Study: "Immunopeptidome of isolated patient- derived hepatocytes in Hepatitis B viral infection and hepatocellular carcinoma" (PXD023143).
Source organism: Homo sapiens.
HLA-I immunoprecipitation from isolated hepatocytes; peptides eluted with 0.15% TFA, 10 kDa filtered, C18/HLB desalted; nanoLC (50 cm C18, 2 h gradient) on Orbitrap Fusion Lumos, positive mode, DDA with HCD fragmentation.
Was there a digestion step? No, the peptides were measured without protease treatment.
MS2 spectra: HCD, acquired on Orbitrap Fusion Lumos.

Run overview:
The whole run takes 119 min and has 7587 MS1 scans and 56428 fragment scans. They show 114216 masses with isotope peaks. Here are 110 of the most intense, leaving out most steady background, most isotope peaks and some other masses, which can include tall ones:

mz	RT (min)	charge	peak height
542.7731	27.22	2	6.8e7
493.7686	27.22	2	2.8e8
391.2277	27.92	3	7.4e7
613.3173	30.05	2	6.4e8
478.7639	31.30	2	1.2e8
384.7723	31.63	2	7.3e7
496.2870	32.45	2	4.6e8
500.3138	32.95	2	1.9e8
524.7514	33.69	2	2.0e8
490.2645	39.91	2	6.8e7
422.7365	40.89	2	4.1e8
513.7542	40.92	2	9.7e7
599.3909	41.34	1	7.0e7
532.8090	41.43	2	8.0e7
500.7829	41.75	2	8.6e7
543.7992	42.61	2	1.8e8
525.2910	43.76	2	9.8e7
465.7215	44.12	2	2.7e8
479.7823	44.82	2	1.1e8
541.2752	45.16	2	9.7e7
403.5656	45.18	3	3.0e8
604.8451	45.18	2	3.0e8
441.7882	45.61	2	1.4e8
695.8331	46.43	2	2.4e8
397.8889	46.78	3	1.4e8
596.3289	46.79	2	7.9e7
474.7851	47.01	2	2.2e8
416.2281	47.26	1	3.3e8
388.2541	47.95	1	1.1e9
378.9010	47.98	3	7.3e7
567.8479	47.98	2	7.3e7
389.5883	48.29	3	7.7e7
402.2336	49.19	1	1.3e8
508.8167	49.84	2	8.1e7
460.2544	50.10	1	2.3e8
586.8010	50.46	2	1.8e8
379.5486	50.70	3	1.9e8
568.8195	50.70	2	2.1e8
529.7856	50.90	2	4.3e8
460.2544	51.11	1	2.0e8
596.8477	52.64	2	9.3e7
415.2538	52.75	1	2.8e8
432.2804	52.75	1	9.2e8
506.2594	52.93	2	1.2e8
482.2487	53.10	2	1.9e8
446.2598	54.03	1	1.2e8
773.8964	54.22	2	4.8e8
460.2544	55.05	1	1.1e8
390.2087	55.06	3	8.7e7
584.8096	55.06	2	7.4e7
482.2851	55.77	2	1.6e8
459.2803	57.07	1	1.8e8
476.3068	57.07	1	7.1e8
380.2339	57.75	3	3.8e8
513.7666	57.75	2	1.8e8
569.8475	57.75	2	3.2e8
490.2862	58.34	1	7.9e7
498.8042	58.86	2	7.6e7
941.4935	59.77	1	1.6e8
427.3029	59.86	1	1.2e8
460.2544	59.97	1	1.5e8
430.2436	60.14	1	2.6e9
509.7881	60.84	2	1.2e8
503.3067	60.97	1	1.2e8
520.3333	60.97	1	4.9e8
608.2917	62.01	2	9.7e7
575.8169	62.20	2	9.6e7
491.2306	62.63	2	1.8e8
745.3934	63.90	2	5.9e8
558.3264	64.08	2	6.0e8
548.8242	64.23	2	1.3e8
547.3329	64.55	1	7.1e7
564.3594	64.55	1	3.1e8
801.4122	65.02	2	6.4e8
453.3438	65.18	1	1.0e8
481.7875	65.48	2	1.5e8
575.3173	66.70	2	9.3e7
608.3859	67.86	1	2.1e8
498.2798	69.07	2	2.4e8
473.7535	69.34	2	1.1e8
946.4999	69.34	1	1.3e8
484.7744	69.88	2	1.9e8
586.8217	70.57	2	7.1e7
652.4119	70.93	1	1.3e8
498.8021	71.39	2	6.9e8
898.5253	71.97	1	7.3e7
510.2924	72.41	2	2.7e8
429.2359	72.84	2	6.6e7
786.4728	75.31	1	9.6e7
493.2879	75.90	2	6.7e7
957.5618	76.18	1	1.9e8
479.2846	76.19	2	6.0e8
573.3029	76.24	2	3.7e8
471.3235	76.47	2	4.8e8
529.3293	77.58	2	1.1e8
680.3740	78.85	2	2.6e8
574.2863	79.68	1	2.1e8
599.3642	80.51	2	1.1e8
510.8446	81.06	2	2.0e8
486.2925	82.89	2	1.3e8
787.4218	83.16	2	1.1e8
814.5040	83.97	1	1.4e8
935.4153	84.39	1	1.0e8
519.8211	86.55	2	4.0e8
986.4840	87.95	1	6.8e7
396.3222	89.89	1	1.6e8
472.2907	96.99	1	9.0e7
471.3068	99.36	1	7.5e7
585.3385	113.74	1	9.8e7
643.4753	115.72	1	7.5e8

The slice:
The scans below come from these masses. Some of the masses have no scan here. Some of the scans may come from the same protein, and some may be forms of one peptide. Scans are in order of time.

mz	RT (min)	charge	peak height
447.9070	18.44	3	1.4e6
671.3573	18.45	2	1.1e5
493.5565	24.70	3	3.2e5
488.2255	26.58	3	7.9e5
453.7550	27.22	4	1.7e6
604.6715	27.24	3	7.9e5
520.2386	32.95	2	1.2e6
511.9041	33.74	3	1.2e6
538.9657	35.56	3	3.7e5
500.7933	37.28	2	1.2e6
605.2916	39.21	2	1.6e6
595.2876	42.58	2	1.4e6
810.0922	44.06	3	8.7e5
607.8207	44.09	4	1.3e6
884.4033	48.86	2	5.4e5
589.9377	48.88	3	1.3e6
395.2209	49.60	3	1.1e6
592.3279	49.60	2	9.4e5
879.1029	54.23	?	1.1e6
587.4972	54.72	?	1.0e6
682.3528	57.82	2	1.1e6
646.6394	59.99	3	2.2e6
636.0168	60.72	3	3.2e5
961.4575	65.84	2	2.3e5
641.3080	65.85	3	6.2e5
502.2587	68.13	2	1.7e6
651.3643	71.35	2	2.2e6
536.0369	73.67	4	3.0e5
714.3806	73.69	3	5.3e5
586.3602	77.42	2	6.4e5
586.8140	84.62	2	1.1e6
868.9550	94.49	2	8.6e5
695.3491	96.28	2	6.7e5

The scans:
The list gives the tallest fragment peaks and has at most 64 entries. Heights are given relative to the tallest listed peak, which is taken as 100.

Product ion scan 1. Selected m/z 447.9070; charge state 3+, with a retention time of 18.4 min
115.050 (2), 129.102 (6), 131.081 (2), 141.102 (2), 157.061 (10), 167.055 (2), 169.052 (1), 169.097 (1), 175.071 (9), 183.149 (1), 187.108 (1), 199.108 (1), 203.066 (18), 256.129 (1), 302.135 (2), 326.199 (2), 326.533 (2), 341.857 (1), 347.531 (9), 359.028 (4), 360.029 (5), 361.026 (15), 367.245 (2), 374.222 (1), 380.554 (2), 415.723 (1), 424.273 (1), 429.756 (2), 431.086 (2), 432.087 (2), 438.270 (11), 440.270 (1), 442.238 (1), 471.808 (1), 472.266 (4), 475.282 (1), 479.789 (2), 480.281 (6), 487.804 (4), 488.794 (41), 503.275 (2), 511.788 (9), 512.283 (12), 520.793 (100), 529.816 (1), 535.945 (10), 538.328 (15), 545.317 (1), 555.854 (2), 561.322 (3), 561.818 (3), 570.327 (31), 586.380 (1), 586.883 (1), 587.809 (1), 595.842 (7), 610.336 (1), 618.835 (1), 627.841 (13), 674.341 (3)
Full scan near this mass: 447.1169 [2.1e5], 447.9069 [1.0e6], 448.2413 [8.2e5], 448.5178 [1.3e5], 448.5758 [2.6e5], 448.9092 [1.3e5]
Annotation:
674.341  y5
415.723  y6^2
472.266  y7^2
520.793  y8^2
347.531  y8^3
570.327  y9^2
380.554  y9^3
627.841  y10^2
203.066  b2
302.135  b3
440.270  y7-64^2
488.794  y8-64^2
511.788  y8-18^2
512.283  y8-17^2
538.328  y9-64^2
561.322  y9-18^2
561.818  y9-17^2
595.842  y10-64^2
618.835  y10-18^2
175.071  a2
367.245  internal PIR
Sequences that fit:
- SDVPIRHSRKM[Oxidation] (confidence 0.99)
Protein: Trifunctional enzyme subunit beta, mitochondrial (HADHB, P55084)

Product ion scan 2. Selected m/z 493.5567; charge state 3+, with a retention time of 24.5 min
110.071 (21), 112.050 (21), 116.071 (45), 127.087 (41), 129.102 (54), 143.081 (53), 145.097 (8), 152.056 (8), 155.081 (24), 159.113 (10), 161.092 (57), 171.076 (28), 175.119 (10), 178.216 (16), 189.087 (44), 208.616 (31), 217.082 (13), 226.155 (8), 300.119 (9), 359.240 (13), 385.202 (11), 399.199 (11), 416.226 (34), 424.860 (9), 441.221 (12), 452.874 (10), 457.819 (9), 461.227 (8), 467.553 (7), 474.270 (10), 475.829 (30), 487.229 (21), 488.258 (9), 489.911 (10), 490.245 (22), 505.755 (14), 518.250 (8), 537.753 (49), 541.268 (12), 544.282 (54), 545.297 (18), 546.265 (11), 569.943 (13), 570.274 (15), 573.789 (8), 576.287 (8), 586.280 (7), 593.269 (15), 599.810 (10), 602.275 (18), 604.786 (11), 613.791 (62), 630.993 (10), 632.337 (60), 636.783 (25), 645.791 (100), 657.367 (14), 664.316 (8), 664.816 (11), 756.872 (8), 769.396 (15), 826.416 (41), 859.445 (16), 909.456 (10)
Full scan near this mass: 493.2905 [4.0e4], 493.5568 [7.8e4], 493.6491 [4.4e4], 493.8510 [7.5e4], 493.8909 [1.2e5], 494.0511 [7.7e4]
Annotation:
359.240  y3
474.270  y4
632.337  y6
769.396  y7
385.202  y7^2
826.416  y8
487.229  y9^2
537.753  y10^2
602.275  y11^2
645.791  y12^2
189.087  b2
909.456  y9-64
505.755  y10-64^2
570.274  y11-64^2
593.269  y11-18^2
613.791  y12-64^2
636.783  y12-18^2
171.076  b2-18
161.092  a2
110.071  imm H
Sequences that fit:
- STSETM[Oxidation]GHSADRLA (confidence 0.99)
Protein: Trifunctional enzyme subunit beta, mitochondrial (HADHB, P55084)

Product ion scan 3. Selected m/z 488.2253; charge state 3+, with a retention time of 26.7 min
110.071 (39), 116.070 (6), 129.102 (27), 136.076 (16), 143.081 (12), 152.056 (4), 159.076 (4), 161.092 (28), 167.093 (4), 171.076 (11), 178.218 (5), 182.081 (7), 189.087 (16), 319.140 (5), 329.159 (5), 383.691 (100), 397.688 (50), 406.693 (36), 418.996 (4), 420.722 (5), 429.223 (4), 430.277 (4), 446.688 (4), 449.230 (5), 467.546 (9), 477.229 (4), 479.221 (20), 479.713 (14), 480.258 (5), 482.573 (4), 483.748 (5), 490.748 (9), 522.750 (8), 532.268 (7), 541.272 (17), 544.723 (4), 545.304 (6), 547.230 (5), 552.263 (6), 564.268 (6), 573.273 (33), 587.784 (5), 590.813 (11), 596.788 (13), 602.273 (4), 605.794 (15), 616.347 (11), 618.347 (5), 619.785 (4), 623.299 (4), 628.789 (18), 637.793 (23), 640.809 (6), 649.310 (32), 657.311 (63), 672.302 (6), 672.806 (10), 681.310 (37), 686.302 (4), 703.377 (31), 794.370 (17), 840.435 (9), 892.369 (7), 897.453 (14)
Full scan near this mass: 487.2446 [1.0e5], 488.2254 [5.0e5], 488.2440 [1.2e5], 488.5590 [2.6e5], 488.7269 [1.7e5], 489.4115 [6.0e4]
Annotation:
161.092  y2
430.277  y4
545.304  y5
616.347  y6
703.377  y7
840.435  y8
420.722  y8^2
897.453  y9
449.230  y9^2
522.750  y10^2
573.273  y11^2
637.793  y12^2
681.310  y13^2
189.087  b2
143.081  y2-18
490.748  y10-64^2
541.272  y11-64^2
564.268  y11-18^2
605.794  y12-64^2
628.789  y12-18^2
649.310  y13-64^2
672.302  y13-18^2
171.076  b2-18
110.071  imm H
Sequences that fit:
- TSETM[Oxidation]GHSADRLAA (confidence 0.99)
Protein: Trifunctional enzyme subunit beta, mitochondrial (HADHB, P55084)

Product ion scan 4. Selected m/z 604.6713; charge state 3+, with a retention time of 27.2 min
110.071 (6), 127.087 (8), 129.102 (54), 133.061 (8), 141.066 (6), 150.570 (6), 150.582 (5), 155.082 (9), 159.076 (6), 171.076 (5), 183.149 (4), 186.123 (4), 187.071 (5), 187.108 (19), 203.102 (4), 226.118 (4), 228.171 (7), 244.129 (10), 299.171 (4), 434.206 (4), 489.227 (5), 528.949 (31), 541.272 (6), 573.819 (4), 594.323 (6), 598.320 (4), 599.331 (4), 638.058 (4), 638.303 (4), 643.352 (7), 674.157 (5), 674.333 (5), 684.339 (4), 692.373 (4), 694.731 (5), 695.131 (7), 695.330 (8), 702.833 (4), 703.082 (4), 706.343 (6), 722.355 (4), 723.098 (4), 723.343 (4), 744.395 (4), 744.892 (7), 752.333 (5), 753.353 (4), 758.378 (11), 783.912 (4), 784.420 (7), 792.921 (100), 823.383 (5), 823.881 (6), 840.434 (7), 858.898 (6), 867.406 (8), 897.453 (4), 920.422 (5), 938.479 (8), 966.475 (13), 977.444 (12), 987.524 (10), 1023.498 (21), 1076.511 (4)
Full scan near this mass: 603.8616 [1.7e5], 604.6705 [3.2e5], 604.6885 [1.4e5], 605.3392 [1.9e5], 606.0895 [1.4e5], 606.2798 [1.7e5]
Annotation:
203.102  y2
643.352  y6
758.378  y7
987.524  y9
594.323  y11^2
744.395  y14^2
792.921  y15^2
528.949  y15^3
228.171  b2
783.912  y15-18^2
598.320  internal PGKDTV
744.892  y14^2 isotope
Sequences that fit:
- KVPGKDTVTKDNGIRPS (confidence 0.90)
Protein: Trifunctional enzyme subunit beta, mitochondrial (HADHB, P55084)

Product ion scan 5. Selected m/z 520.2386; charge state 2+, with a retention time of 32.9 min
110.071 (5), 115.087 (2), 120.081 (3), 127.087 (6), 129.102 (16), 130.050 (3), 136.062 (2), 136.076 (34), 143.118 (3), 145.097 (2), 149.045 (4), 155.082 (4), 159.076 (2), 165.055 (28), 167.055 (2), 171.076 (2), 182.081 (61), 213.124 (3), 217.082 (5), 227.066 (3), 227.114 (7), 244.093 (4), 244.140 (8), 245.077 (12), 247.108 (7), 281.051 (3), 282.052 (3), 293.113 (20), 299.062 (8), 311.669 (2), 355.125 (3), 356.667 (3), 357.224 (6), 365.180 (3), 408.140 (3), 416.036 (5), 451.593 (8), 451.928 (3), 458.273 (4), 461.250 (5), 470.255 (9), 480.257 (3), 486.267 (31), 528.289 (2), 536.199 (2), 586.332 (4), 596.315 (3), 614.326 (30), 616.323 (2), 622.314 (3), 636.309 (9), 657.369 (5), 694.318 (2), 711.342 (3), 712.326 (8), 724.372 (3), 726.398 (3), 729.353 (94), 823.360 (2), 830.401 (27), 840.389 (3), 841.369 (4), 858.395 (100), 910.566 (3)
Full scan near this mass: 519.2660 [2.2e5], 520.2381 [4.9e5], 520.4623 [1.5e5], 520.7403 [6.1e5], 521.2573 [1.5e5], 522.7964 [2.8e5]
Annotation:
182.081  y1
244.140  b2
357.224  b3
486.267  b4
614.326  b5
729.353  b6
365.180  b6^2
858.395  b7
293.113  y2-18
408.140  y3-18
536.199  y4-18
227.114  b2-17
596.315  b5-18
711.342  b6-18
712.326  b6-17
356.667  b6-17^2
840.389  b7-18
841.369  b7-17
458.273  a4
586.332  a5
830.401  a7
217.082  internal DE-28
227.066  internal DE-18
244.093  internal QD
245.077  internal DE
136.076  imm Y
Sequences that fit:
- SRLEQDEY (confidence 0.99)
Protein: Trifunctional enzyme subunit beta, mitochondrial (HADHB, P55084)

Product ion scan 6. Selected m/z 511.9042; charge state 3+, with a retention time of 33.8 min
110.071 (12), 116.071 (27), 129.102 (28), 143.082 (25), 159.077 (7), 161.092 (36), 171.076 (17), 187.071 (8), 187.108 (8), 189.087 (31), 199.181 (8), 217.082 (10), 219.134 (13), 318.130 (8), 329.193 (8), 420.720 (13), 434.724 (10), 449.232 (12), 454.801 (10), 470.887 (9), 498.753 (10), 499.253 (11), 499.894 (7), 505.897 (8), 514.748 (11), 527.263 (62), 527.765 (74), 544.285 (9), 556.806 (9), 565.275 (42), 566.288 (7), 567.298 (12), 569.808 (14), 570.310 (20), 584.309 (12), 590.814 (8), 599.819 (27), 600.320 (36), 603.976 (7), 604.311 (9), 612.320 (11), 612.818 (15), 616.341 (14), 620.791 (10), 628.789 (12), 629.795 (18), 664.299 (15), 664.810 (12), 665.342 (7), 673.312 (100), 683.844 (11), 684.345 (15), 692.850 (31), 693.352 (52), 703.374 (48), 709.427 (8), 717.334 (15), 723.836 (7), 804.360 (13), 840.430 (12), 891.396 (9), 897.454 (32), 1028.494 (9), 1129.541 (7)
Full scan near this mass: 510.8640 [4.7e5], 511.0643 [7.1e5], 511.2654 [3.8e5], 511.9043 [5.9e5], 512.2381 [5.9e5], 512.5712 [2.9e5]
Against scan 2, the neutral mass is about 55.04 Da heavier. Shared peaks include scan 2's b2. Moved by the same mass, divided by the ion's charge: scan 2's y9^2 to 514.748 (y10^2 here), y10^2 to 565.275 (y11^2 here), y11^2 to 629.795 (y12^2 here), y12^2 to 673.312 (y13^2 here).
Annotation:
161.092  y2
616.341  y6
703.374  y7
840.430  y8
420.720  y8^2
897.454  y9
449.232  y9^2
1028.494  y10
514.748  y10^2
1129.541  y11
565.275  y11^2
629.795  y12^2
673.312  y13^2
723.836  y14^2
189.087  b2
143.082  y2-18
620.791  y12-18^2
171.076  b2-18
505.897  precursor-18^3
318.130  internal TSE
110.071  imm H
Sequences that fit:
- STSETMGHSADRLAA (confidence 0.99)
Protein: Trifunctional enzyme subunit beta, mitochondrial (HADHB, P55084)

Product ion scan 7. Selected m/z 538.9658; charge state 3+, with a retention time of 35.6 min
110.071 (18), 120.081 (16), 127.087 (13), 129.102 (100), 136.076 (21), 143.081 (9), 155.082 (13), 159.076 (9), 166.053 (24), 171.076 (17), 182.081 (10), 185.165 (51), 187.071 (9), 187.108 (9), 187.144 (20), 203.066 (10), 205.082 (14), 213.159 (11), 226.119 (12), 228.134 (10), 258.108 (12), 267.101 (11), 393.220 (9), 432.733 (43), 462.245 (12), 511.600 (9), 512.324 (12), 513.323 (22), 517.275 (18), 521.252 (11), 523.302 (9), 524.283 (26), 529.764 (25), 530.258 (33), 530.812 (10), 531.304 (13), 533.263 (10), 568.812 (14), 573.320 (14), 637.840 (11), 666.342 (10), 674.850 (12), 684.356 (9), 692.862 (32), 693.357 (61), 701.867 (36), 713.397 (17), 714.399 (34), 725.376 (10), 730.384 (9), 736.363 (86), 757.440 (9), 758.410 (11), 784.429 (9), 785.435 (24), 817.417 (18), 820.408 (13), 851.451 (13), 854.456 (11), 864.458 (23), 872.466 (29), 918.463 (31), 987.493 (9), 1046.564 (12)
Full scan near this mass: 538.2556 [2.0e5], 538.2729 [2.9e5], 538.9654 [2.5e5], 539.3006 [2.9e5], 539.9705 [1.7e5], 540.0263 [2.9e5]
Annotation:
517.275  y5
730.384  y7
817.417  y8
918.463  y9
1046.564  y10
573.320  y11^2
637.840  y12^2
701.867  y13^2
758.410  y14^2
213.159  b2
143.081  y2-18
692.862  y13-18^2
693.357  y13-17^2
185.165  a2
Sequences that fit:
- VIQEVKTSNVAREAA (confidence 0.99)
Protein: Trifunctional enzyme subunit beta, mitochondrial (HADHB, P55084)

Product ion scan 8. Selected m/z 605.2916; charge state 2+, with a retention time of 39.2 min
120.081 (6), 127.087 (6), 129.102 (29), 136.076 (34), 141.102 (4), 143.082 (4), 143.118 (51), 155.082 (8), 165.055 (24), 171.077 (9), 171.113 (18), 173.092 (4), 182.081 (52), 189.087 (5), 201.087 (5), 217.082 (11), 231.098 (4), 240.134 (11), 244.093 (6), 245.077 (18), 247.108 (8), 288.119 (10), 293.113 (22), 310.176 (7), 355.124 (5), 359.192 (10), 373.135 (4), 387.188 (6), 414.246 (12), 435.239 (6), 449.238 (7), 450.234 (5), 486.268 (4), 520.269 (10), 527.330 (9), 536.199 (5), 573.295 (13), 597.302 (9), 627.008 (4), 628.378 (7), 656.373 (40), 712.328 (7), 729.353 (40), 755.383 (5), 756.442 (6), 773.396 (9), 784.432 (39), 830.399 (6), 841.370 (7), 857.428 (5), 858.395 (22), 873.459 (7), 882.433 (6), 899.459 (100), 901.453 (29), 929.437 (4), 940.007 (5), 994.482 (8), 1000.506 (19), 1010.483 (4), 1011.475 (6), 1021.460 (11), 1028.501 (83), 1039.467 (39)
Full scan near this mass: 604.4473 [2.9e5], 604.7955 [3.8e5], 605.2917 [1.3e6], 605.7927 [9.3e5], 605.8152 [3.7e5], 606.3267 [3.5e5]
Against scan 5, this peptide measures about 170.11 Da heavier. Recurring here: that scan's y1. Shifted by that mass: scan 5's b2 to 414.246 (b4 here), b3 to 527.330 (b5 here), b4 to 656.373 (b6 here), b5 to 784.432 (b7 here), b6 to 899.459 (b8 here).
Annotation:
182.081  y1
1039.467  y8
171.113  b2
414.246  b4
527.330  b5
656.373  b6
784.432  b7
899.459  b8
450.234  b8^2
1028.501  b9
293.113  y2-18
536.199  y4-18
1021.460  y8-18
240.134  b3-18
882.433  b8-17
1010.483  b9-18
1011.475  b9-17
143.118  a2
628.378  a6
1000.506  a9
217.082  internal DE-28
244.093  internal QD
245.077  internal DE
355.124  internal EQD-18
373.135  internal EQD
486.268  internal SRLE
136.076  imm Y
Sequences that fit:
- AVSRLEQDEY (confidence 0.99)
Protein: Trifunctional enzyme subunit beta, mitochondrial (HADHB, P55084)

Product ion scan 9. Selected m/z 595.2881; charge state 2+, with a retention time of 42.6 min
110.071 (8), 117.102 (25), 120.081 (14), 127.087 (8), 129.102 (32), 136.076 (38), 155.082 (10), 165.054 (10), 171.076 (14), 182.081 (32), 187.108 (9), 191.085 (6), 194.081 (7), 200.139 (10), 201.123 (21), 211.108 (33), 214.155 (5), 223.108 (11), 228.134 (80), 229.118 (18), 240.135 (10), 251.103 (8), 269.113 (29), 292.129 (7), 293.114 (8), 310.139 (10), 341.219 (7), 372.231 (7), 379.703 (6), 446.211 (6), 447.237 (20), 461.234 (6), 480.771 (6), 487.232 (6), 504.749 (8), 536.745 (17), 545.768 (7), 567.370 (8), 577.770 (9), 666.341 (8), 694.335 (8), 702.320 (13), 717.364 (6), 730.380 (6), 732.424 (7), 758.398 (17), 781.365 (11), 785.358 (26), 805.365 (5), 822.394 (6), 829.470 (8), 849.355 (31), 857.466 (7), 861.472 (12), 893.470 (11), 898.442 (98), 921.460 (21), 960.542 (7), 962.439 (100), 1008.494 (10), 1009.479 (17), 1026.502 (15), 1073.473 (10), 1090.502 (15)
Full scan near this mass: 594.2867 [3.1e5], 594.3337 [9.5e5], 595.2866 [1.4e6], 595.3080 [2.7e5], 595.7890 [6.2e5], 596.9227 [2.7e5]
Annotation:
182.081  y1
269.113  y2
702.320  y5
849.355  y6
962.439  y7
1090.502  y8
228.134  b2
341.219  b3
758.398  b6
379.703  b6^2
921.460  b7
461.234  b7^2
1008.494  b8
504.749  b8^2
251.103  y2-18
785.358  y6-64
898.442  y7-64
1026.502  y8-64
1073.473  y8-17
536.745  y8-18^2
211.108  b2-17
857.466  b7-64
200.139  a2
893.470  a7
136.076  imm Y
Sequences that fit:
- VQIM[Oxidation]RNYSY (confidence 0.99)
Protein: Junction plakoglobin (JUP, P14923)

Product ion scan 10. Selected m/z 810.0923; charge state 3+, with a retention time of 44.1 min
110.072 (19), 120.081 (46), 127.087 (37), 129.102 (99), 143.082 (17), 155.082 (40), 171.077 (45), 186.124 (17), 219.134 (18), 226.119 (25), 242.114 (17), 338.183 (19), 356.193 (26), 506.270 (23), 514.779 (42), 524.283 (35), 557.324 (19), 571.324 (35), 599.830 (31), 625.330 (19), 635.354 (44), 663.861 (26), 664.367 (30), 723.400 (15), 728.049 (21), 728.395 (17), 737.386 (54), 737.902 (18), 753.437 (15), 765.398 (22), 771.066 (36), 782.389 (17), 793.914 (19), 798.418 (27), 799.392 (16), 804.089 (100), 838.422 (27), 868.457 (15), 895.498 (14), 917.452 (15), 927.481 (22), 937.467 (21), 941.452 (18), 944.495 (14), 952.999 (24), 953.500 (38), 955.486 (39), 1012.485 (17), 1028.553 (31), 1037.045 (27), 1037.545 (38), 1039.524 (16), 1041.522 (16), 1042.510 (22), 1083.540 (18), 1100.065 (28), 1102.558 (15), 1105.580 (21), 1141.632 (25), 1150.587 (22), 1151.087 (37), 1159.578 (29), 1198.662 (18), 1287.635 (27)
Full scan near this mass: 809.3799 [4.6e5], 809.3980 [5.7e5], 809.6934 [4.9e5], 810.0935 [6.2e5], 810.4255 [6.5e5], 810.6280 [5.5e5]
Annotation:
219.134  y2
356.193  y3
524.283  y5
625.330  y6
753.437  y7
868.457  y8
955.486  y9
1102.558  y10
1159.578  y11
1287.635  y13
1100.065  y22^2
1150.587  y23^2
1028.553  b10
514.779  b10^2
1141.632  b11
571.324  b11^2
1198.662  b12
599.830  b12^2
635.354  b13^2
663.861  b14^2
737.386  b15^2
838.422  b17^2
952.999  b19^2
1037.045  b21^2
1105.580  b22^2
338.183  y3-18
506.270  y5-18
937.467  y9-18
728.395  b15-18^2
944.495  b19-17^2
804.089  precursor-18^3
143.082  internal AA
110.072  imm H
120.081  imm F
664.367  b14^2 isotope
953.500  b19^2 isotope
1037.545  b21^2 isotope
1151.087  y23^2 isotope
Sequences that fit:
- KTSNVAREAALGAGFSDKTPAHTV (confidence 0.99)
Protein: Trifunctional enzyme subunit beta, mitochondrial (HADHB, P55084)

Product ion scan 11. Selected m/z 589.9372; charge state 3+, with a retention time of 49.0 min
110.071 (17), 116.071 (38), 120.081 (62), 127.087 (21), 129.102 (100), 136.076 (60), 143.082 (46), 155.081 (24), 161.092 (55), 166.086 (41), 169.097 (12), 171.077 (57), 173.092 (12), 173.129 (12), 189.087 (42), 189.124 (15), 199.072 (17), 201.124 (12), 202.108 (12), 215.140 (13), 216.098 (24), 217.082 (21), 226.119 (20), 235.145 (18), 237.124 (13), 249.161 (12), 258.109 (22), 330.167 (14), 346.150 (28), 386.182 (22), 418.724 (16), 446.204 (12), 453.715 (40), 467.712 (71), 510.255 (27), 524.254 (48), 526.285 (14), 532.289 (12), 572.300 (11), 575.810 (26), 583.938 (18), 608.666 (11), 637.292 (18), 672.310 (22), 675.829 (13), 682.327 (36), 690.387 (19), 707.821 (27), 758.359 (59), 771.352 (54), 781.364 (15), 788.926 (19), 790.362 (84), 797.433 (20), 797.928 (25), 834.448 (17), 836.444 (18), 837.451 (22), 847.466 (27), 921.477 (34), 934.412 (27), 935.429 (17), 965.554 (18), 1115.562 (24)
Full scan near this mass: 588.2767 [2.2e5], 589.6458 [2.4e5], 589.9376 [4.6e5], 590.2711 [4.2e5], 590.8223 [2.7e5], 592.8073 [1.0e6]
Compared with scan 2, the neutral mass is about 289.14 Da heavier. Shared peaks include that scan's b2. Shifted by that mass, divided by the ion's charge: that scan's y6 to 921.477 (y9 here), y8 to 1115.562 (y11 here), y10^2 to 682.327 (y13^2 here), y12^2 to 790.362 (y15^2 here).
Annotation:
166.086  y1
237.124  y2
834.448  y8
921.477  y9
1115.562  y11
682.327  y13^2
790.362  y15^2
189.087  b2
758.359  y15-64^2
781.364  y15-18^2
171.077  b2-18
258.109  b3-18
161.092  a2
583.938  precursor-18^3
110.071  imm H
120.081  imm F
Sequences that fit:
- STSETM[Oxidation]GHSADRLAAAF (confidence 0.90)
Protein: Trifunctional enzyme subunit beta, mitochondrial (HADHB, P55084)

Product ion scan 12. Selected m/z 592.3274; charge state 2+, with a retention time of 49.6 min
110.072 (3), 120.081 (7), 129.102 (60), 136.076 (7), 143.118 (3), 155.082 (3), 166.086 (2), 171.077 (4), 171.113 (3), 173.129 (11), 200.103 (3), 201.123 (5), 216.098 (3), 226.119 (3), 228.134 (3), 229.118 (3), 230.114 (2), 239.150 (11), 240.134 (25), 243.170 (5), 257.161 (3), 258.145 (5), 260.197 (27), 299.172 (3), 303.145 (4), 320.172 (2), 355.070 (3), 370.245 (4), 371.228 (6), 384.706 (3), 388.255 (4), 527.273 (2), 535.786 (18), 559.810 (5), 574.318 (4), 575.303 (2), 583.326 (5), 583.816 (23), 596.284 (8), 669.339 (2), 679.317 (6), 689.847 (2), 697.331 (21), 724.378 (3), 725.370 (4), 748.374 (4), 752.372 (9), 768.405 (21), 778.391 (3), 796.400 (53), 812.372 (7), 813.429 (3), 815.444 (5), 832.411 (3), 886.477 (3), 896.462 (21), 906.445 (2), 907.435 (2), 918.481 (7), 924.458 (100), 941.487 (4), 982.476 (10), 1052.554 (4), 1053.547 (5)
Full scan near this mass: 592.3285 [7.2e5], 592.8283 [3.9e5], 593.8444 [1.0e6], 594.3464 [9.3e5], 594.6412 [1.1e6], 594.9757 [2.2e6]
Annotation:
260.197  y2
388.255  y3
320.172  b2
596.284  b4
697.331  b5
796.400  b6
924.458  b7
1052.554  b8
243.170  y2-17
370.245  y3-18
371.228  y3-17
303.145  b2-17
679.317  b5-18
778.391  b6-18
906.445  b7-18
907.435  b7-17
669.339  a5
768.405  a6
896.462  a7
583.326  precursor-18^2
583.816  precursor-17^2
173.129  internal TV-28
201.123  internal TV
228.134  internal VQ
257.161  internal QK
120.081  imm F
136.076  imm Y
Sequences that fit:
- YRFETVQKL (confidence 0.99)
Protein: Copine-1 (CPNE1, Q99829)

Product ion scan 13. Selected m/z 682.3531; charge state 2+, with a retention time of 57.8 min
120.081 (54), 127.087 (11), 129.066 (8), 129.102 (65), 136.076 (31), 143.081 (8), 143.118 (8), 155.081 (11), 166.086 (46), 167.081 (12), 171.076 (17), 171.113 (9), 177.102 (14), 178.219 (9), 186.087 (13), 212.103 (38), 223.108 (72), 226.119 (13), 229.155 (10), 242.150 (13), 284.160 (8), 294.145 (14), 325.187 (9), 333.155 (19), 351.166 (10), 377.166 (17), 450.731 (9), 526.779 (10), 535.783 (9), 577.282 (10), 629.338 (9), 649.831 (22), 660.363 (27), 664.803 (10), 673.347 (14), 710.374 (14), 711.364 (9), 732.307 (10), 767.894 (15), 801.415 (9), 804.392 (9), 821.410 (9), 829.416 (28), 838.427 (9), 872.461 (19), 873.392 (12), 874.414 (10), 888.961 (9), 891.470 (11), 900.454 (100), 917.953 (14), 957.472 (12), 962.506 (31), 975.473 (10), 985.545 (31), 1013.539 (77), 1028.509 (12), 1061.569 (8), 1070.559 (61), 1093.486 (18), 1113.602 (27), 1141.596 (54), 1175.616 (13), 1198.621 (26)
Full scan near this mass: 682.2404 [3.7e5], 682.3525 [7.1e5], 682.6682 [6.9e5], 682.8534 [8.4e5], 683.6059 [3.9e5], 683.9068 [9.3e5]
Annotation:
166.086  y1
223.108  y2
294.145  y3
351.166  y4
891.470  y9
962.506  y10
1061.569  y11
1175.616  y12
629.338  b6
829.416  b8
900.454  b9
450.731  b9^2
1013.539  b10
1070.559  b11
535.783  b11^2
1141.596  b12
1198.621  b13
333.155  y4-18
171.076  b2-18
526.779  b11-18^2
872.461  a9
985.545  a10
1113.602  a12
673.347  precursor-18^2
129.066  internal GA
143.081  internal AA
143.118  internal VA-28
171.113  internal VA
186.087  internal GAG
242.150  internal ALG
120.081  imm F
Sequences that fit:
- TSNVAREAALGAGF (confidence 0.99)
Protein: Trifunctional enzyme subunit beta, mitochondrial (HADHB, P55084)

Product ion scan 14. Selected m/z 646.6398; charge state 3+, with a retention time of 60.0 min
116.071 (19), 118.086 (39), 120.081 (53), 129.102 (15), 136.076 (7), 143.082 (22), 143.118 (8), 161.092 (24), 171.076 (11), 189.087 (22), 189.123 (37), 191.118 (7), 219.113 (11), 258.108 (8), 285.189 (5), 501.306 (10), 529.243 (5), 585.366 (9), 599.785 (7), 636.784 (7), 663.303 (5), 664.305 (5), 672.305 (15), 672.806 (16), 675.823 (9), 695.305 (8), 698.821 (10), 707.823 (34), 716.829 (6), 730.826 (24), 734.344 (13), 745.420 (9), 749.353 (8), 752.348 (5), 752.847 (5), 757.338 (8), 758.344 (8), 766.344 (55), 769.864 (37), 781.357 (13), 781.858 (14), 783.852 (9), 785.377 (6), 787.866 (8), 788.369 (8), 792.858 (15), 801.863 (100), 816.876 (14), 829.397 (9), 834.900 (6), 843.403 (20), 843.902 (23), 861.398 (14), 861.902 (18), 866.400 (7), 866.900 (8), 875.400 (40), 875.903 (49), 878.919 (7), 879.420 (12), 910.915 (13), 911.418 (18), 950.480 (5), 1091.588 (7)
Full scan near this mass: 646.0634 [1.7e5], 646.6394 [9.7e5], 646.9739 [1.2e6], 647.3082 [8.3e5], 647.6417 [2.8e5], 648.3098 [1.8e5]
Annotation:
118.086  y1
189.123  y2
1091.588  y11
189.087  b2
695.305  b13^2
730.826  b14^2
766.344  b15^2
801.863  b16^2
875.400  b17^2
910.915  b18^2
171.076  b2-18
258.108  b3-18
757.338  b15-18^2
792.858  b16-18^2
866.400  b17-18^2
161.092  a2
143.082  internal AA
191.118  internal AF-28
219.113  internal AF
120.081  imm F
866.900  b17-18^2 isotope
875.903  b17^2 isotope
911.418  b18^2 isotope
Sequences that fit:
- STSETM[Oxidation]GHSADRLAAAFAV (confidence 0.90)
Protein: Trifunctional enzyme subunit beta, mitochondrial (HADHB, P55084)

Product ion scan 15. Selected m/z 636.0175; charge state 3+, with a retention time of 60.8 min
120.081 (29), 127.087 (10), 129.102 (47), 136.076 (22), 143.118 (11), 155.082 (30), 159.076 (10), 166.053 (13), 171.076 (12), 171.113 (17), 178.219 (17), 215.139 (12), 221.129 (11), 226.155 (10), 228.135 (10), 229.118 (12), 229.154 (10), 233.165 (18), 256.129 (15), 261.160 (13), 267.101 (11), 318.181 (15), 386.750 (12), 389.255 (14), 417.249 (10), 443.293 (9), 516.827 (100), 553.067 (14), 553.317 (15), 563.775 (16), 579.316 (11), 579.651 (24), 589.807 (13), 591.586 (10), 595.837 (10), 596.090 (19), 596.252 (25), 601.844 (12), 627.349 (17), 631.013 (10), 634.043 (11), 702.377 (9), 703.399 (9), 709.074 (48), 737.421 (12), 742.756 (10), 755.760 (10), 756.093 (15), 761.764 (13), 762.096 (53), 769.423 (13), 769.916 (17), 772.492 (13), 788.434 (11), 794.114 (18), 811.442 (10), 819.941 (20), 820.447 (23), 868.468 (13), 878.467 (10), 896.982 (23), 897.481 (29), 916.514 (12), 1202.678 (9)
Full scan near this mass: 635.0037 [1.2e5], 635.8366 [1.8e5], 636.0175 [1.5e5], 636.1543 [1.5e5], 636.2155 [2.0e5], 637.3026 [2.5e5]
Annotation:
166.053  y1
267.101  y2
878.467  y8
553.317  y10^2
1202.678  y11
601.844  y11^2
769.423  y14^2
819.941  y15^2
868.468  y16^2
579.316  y16^3
896.982  y17^2
171.113  b2
737.421  y14-64^2
143.118  a2
136.076  imm Y
820.447  y15^2 isotope
897.481  y17^2 isotope
Sequences that fit:
- LGPTYATPKVLEKAGLTM[Oxidation] (confidence 0.99)
Protein: Trifunctional enzyme subunit beta, mitochondrial (HADHB, P55084)

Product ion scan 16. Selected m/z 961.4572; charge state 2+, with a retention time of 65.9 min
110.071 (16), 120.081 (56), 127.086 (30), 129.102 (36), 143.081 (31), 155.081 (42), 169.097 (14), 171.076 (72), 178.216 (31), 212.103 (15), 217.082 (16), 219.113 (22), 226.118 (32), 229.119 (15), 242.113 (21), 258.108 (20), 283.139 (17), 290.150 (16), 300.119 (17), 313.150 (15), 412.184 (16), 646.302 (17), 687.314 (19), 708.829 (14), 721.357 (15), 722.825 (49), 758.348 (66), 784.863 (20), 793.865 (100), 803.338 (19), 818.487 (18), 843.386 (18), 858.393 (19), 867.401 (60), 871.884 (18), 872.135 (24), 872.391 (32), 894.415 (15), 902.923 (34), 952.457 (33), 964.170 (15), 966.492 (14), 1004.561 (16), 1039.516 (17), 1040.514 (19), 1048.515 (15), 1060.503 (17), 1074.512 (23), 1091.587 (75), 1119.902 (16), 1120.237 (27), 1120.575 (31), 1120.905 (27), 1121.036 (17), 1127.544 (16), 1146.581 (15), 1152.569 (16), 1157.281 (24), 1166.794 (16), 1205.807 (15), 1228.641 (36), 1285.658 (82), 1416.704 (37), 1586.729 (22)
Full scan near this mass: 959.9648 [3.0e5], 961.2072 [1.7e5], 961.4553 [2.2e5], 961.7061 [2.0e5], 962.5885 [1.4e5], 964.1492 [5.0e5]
Against scan 14, this peptide measures about 16.00 Da lighter. Shared peaks include scan 14's y11. Moved by the same mass, divided by the ion's charge: scan 14's b13^2 to 687.314, b14^2 to 722.825, b15^2 to 758.348, b16^2 to 793.865, b17^2 to 867.401.
Annotation:
818.487  y8
1004.561  y10
1091.587  y11
1228.641  y12
1285.658  y13
1416.704  y14
687.314  b13^2
722.825  b14^2
758.348  b15^2
1586.729  b16
793.865  b16^2
867.401  b17^2
902.923  b18^2
171.076  b2-18
258.108  b3-18
784.863  b16-18^2
858.393  b17-18^2
894.415  b18-17^2
952.457  precursor-18^2
143.081  internal AA
217.082  internal SE
219.113  internal AF
290.150  internal AAF
110.071  imm H
120.081  imm F
Sequences that fit:
- STSETMGHSADRLAAAFAV (confidence 0.99)
Protein: Trifunctional enzyme subunit beta, mitochondrial (HADHB, P55084)

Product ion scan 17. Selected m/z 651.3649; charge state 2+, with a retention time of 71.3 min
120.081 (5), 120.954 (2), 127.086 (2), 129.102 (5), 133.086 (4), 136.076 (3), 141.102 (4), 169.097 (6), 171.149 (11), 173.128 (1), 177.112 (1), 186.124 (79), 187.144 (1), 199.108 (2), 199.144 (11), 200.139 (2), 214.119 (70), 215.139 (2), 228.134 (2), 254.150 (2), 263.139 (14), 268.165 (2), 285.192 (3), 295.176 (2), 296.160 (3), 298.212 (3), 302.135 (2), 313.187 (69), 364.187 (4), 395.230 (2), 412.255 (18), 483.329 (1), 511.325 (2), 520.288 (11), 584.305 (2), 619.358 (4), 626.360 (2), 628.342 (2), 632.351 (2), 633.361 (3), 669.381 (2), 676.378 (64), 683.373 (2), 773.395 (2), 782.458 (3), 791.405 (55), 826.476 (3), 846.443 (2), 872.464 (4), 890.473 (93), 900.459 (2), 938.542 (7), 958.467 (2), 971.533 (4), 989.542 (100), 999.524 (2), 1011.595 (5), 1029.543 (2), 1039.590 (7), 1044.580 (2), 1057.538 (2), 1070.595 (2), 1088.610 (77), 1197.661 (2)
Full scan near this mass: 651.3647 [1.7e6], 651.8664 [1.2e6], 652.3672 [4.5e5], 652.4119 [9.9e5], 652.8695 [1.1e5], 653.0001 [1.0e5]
Annotation:
263.139  y2
364.187  y3
520.288  y4
619.358  y5
676.378  y6
791.405  y7
890.473  y8
989.542  y9
1088.610  y10
214.119  b2
313.187  b3
412.255  b4
511.325  b5
683.373  b7
938.542  b9
1039.590  b10
773.395  y7-18
872.464  y8-18
971.533  y9-18
1070.595  y10-18
295.176  b3-18
296.160  b3-17
395.230  b4-17
186.124  a2
285.192  a3
483.329  a5
1011.595  a10
171.149  internal VV-28
199.108  internal TP
199.144  internal VV
298.212  internal VVV
120.081  imm F
Sequences that fit:
- NVVVVDGVRTPF (confidence 0.99)
Protein: Trifunctional enzyme subunit beta, mitochondrial (HADHB, P55084)

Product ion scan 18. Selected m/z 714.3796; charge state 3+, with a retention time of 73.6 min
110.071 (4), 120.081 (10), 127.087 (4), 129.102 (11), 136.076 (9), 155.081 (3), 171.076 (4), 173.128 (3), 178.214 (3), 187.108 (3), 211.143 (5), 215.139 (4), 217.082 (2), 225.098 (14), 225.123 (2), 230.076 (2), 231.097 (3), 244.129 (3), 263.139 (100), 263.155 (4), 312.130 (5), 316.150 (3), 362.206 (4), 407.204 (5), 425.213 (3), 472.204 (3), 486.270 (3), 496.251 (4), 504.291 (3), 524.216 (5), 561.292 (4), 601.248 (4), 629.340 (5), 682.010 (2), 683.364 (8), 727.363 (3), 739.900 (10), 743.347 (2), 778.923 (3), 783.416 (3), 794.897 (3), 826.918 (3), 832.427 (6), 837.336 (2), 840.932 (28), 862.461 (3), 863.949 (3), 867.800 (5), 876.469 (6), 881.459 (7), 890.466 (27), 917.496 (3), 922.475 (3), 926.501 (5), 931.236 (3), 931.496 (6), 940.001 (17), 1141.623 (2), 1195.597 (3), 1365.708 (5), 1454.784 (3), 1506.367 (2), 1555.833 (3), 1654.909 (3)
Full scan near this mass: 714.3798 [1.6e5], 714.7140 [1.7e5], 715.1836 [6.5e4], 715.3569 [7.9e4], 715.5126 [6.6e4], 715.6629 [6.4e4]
Annotation:
263.139  y2
362.206  y3
225.098  b2
312.130  b3
425.213  b4
496.251  b5
1195.597  b11
1365.708  b13
683.364  b13^2
739.900  b14^2
783.416  b15^2
840.932  b16^2
890.466  b17^2
940.001  b18^2
407.204  b4-18
881.459  b17-18^2
316.150  internal LSD
110.071  imm H
120.081  imm F
Sequences that fit:
- SHSLAKKAQDEGLLSDVVPF (confidence 0.99)
Protein: Trifunctional enzyme subunit beta, mitochondrial (HADHB, P55084)

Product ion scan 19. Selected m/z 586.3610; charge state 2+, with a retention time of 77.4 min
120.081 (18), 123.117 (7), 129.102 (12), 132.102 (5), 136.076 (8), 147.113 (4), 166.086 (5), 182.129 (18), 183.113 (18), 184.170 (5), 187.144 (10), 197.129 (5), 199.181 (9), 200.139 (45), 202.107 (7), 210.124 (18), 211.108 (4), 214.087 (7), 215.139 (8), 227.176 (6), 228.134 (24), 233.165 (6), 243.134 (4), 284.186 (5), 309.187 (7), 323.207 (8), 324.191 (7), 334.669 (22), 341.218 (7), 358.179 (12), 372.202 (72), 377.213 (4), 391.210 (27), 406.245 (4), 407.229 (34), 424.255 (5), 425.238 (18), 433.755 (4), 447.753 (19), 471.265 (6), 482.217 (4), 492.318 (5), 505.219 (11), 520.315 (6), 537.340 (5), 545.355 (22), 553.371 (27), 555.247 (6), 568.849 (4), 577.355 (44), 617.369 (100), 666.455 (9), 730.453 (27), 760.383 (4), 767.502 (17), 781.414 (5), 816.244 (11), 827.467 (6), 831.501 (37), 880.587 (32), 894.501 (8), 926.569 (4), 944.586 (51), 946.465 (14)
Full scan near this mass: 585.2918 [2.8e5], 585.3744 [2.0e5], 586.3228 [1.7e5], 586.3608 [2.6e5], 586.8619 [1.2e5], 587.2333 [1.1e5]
Annotation:
147.113  y1
407.229  y3
520.315  y4
617.369  y5
309.187  y5^2
730.453  y6
831.501  y7
944.586  y8
228.134  b2
341.218  b3
129.102  y1-18
553.371  y5-64
666.455  y6-64
767.502  y7-64
880.587  y8-64
926.569  y8-18
210.124  b2-18
211.108  b2-17
323.207  b3-18
324.191  b3-17
424.255  b4-18
425.238  b4-17
537.340  b5-18
200.139  a2
577.355  precursor-18^2
187.144  internal LT-28
197.129  internal LT-18
215.139  internal LT
358.179  internal PLM[Oxidation]
471.265  internal LPLM[Oxidation]
Sequences that fit:
- QVLTLPLM[Oxidation]LK (confidence 0.99)
Protein: Copine-1 (CPNE1, Q99829)

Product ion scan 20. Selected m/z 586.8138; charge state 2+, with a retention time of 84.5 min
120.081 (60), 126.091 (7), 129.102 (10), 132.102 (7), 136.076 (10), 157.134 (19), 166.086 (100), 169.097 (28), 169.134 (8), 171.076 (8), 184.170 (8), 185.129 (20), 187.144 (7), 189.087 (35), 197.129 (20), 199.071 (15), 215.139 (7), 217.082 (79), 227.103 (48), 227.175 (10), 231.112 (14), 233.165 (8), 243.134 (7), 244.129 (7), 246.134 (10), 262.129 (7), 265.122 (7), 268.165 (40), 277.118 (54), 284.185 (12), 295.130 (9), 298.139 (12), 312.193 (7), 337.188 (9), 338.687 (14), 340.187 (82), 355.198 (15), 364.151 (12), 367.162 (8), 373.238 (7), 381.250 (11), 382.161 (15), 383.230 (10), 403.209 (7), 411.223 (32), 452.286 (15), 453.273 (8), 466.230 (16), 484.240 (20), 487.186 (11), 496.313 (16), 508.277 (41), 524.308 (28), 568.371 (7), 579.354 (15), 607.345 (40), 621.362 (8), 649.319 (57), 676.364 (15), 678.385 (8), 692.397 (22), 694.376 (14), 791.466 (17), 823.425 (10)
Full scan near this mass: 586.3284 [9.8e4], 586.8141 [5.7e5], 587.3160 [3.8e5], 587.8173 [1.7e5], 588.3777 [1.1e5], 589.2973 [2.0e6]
Annotation:
166.086  y1
295.130  y2
382.161  y3
649.319  y6
185.129  b2
411.223  b4
524.308  b5
621.362  b6
692.397  b7
791.466  b8
277.118  y2-18
364.151  y3-18
157.134  a2
383.230  a4
496.313  a5
268.165  internal PAV
298.139  internal APE
340.187  internal PEL
355.198  internal PAVS
381.250  internal LPAV
484.240  internal PAVSE
508.277  internal PELPA
607.345  internal PELPAV
120.081  imm F
Sequences that fit:
- LAPELPAVSEF (confidence 0.99)
Protein: Trifunctional enzyme subunit beta, mitochondrial (HADHB, P55084)

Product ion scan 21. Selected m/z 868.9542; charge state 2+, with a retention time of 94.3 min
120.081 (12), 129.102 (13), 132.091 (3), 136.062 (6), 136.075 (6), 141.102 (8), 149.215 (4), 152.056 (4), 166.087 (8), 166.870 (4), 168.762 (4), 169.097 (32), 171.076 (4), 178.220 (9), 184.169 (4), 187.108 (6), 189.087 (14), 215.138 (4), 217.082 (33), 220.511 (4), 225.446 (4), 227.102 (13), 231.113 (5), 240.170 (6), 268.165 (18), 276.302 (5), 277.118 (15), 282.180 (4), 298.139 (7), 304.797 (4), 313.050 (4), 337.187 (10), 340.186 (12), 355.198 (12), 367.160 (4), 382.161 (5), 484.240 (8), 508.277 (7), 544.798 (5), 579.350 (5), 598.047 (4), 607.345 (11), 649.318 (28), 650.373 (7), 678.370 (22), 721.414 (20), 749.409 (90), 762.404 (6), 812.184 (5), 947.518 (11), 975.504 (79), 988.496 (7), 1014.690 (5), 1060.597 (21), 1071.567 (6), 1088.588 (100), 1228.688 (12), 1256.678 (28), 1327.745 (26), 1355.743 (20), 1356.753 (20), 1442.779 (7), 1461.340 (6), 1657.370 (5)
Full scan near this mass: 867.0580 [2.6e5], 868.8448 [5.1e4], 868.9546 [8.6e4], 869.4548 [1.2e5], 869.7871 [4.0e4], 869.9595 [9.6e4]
Relative to scan 20, the neutral mass is about 564.28 Da heavier. Shared peaks include scan 20's y1, y3 and y6. Shifted by that mass: scan 20's b2 to 749.409 (b6 here), b4 to 975.504 (b8 here), b5 to 1088.588 (b9 here), b7 to 1256.678 (b11 here), b8 to 1355.743 (b12 here).
Annotation:
166.087  y1
382.161  y3
649.318  y6
762.404  y7
988.496  y9
678.370  b5
749.409  b6
975.504  b8
1088.588  b9
544.798  b9^2
1256.678  b11
1355.743  b12
1442.779  b13
277.118  y2-18
1071.567  b9-17
650.373  a5
721.414  a6
1060.597  a9
1228.688  a11
1327.745  a12
141.102  internal AP-28
169.097  internal AP
187.108  internal VS
189.087  internal SE-28
217.082  internal SE
227.102  internal PE
268.165  internal PAV
282.180  internal LAP
298.139  internal APE
340.186  internal PEL
355.198  internal PAVS
484.240  internal PAVSE
508.277  internal PELPA
607.345  internal PELPAV
120.081  imm F
1356.753  b12 isotope
Sequences that fit:
- RFNFLAPELPAVSEF (confidence 0.99)
Protein: Trifunctional enzyme subunit beta, mitochondrial (HADHB, P55084)

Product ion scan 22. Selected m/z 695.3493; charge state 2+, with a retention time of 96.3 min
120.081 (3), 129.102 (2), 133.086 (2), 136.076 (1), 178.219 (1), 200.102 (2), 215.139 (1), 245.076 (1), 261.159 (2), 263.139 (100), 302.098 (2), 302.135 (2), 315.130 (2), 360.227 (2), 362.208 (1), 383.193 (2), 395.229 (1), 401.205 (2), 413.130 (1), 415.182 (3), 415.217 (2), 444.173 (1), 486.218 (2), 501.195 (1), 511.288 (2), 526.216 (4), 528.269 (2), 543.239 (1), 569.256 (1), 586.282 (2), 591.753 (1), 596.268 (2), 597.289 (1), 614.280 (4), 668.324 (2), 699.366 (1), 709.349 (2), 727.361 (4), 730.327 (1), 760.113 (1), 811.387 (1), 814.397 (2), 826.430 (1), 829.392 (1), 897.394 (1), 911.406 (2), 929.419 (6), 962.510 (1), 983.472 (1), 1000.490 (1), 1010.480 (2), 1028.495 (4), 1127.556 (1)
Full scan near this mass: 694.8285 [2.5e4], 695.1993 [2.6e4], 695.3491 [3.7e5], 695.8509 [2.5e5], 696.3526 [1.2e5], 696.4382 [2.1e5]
Against scan 18, the neutral mass is about 751.43 Da lighter. Recurring here: scan 18's y2 and y3. Moved by the same mass: that scan's b11 to 444.173 (b4 here), b13 to 614.280 (b6 here).
Annotation:
263.139  y2
362.208  y3
200.102  b2
315.130  b3
444.173  b4
501.195  b5
614.280  b6
727.361  b7
814.397  b8
929.419  b9
1028.495  b10
1127.556  b11
596.268  b6-18
709.349  b7-18
911.406  b9-18
1010.480  b10-18
586.282  a6
699.366  a7
1000.490  a10
245.076  internal DE
302.098  internal DEG
302.135  internal SDV
401.205  internal SDVV
415.182  internal DEGL
415.217  internal LSDV
120.081  imm F
Sequences that fit:
- AQDEGLLSDVVPF (confidence 0.99)
Protein: Trifunctional enzyme subunit beta, mitochondrial (HADHB, P55084)

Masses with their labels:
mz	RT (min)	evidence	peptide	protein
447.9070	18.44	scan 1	SDVPIRHSRKM[Oxidation]	HADHB
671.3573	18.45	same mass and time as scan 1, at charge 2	SDVPIRHSRKM[Oxidation]	HADHB
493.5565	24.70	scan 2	STSETM[Oxidation]GHSADRLA	HADHB
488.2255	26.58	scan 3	TSETM[Oxidation]GHSADRLAA	HADHB
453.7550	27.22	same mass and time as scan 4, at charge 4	KVPGKDTVTKDNGIRPS	HADHB
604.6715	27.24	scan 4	KVPGKDTVTKDNGIRPS	HADHB
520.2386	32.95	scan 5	SRLEQDEY	HADHB
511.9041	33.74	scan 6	STSETMGHSADRLAA	HADHB
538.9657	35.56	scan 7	VIQEVKTSNVAREAA	HADHB
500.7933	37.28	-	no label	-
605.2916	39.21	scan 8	AVSRLEQDEY	HADHB
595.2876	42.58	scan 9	VQIM[Oxidation]RNYSY	JUP
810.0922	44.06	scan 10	KTSNVAREAALGAGFSDKTPAHTV	HADHB
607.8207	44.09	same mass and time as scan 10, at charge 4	KTSNVAREAALGAGFSDKTPAHTV	HADHB
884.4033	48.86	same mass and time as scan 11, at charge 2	STSETM[Oxidation]GHSADRLAAAF	HADHB
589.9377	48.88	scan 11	STSETM[Oxidation]GHSADRLAAAF	HADHB
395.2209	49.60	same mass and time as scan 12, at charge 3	YRFETVQKL	CPNE1
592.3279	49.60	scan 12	YRFETVQKL	CPNE1
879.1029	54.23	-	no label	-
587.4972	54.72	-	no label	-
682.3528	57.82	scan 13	TSNVAREAALGAGF	HADHB
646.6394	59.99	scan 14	STSETM[Oxidation]GHSADRLAAAFAV	HADHB
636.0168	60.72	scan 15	LGPTYATPKVLEKAGLTM[Oxidation]	HADHB
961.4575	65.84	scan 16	STSETMGHSADRLAAAFAV	HADHB
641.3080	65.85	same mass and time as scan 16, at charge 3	STSETMGHSADRLAAAFAV	HADHB
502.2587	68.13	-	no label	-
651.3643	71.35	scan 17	NVVVVDGVRTPF	HADHB
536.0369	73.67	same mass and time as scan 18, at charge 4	SHSLAKKAQDEGLLSDVVPF	HADHB
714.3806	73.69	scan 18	SHSLAKKAQDEGLLSDVVPF	HADHB
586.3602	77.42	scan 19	QVLTLPLM[Oxidation]LK	CPNE1
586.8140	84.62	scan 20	LAPELPAVSEF	HADHB
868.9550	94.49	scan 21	RFNFLAPELPAVSEF	HADHB
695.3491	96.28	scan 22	AQDEGLLSDVVPF	HADHB

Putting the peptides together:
- Scans 1, 2, 3, 4, 5, 6, 7, 8, 10, 11, 13, 14, 15, 16, 17, 18, 20, 21 and 22: 18 peptides of Trifunctional enzyme subunit beta, mitochondrial (HADHB, P55084). These scans cover residues 53-64, 106-134, 169-179, 203-244, 248-284 and 353-370 of its 474 residues.
- Scans 12 and 19: 2 peptides of Copine-1 (CPNE1, Q99829). These scans cover residues 66-74 and 108-117 of its 537 residues.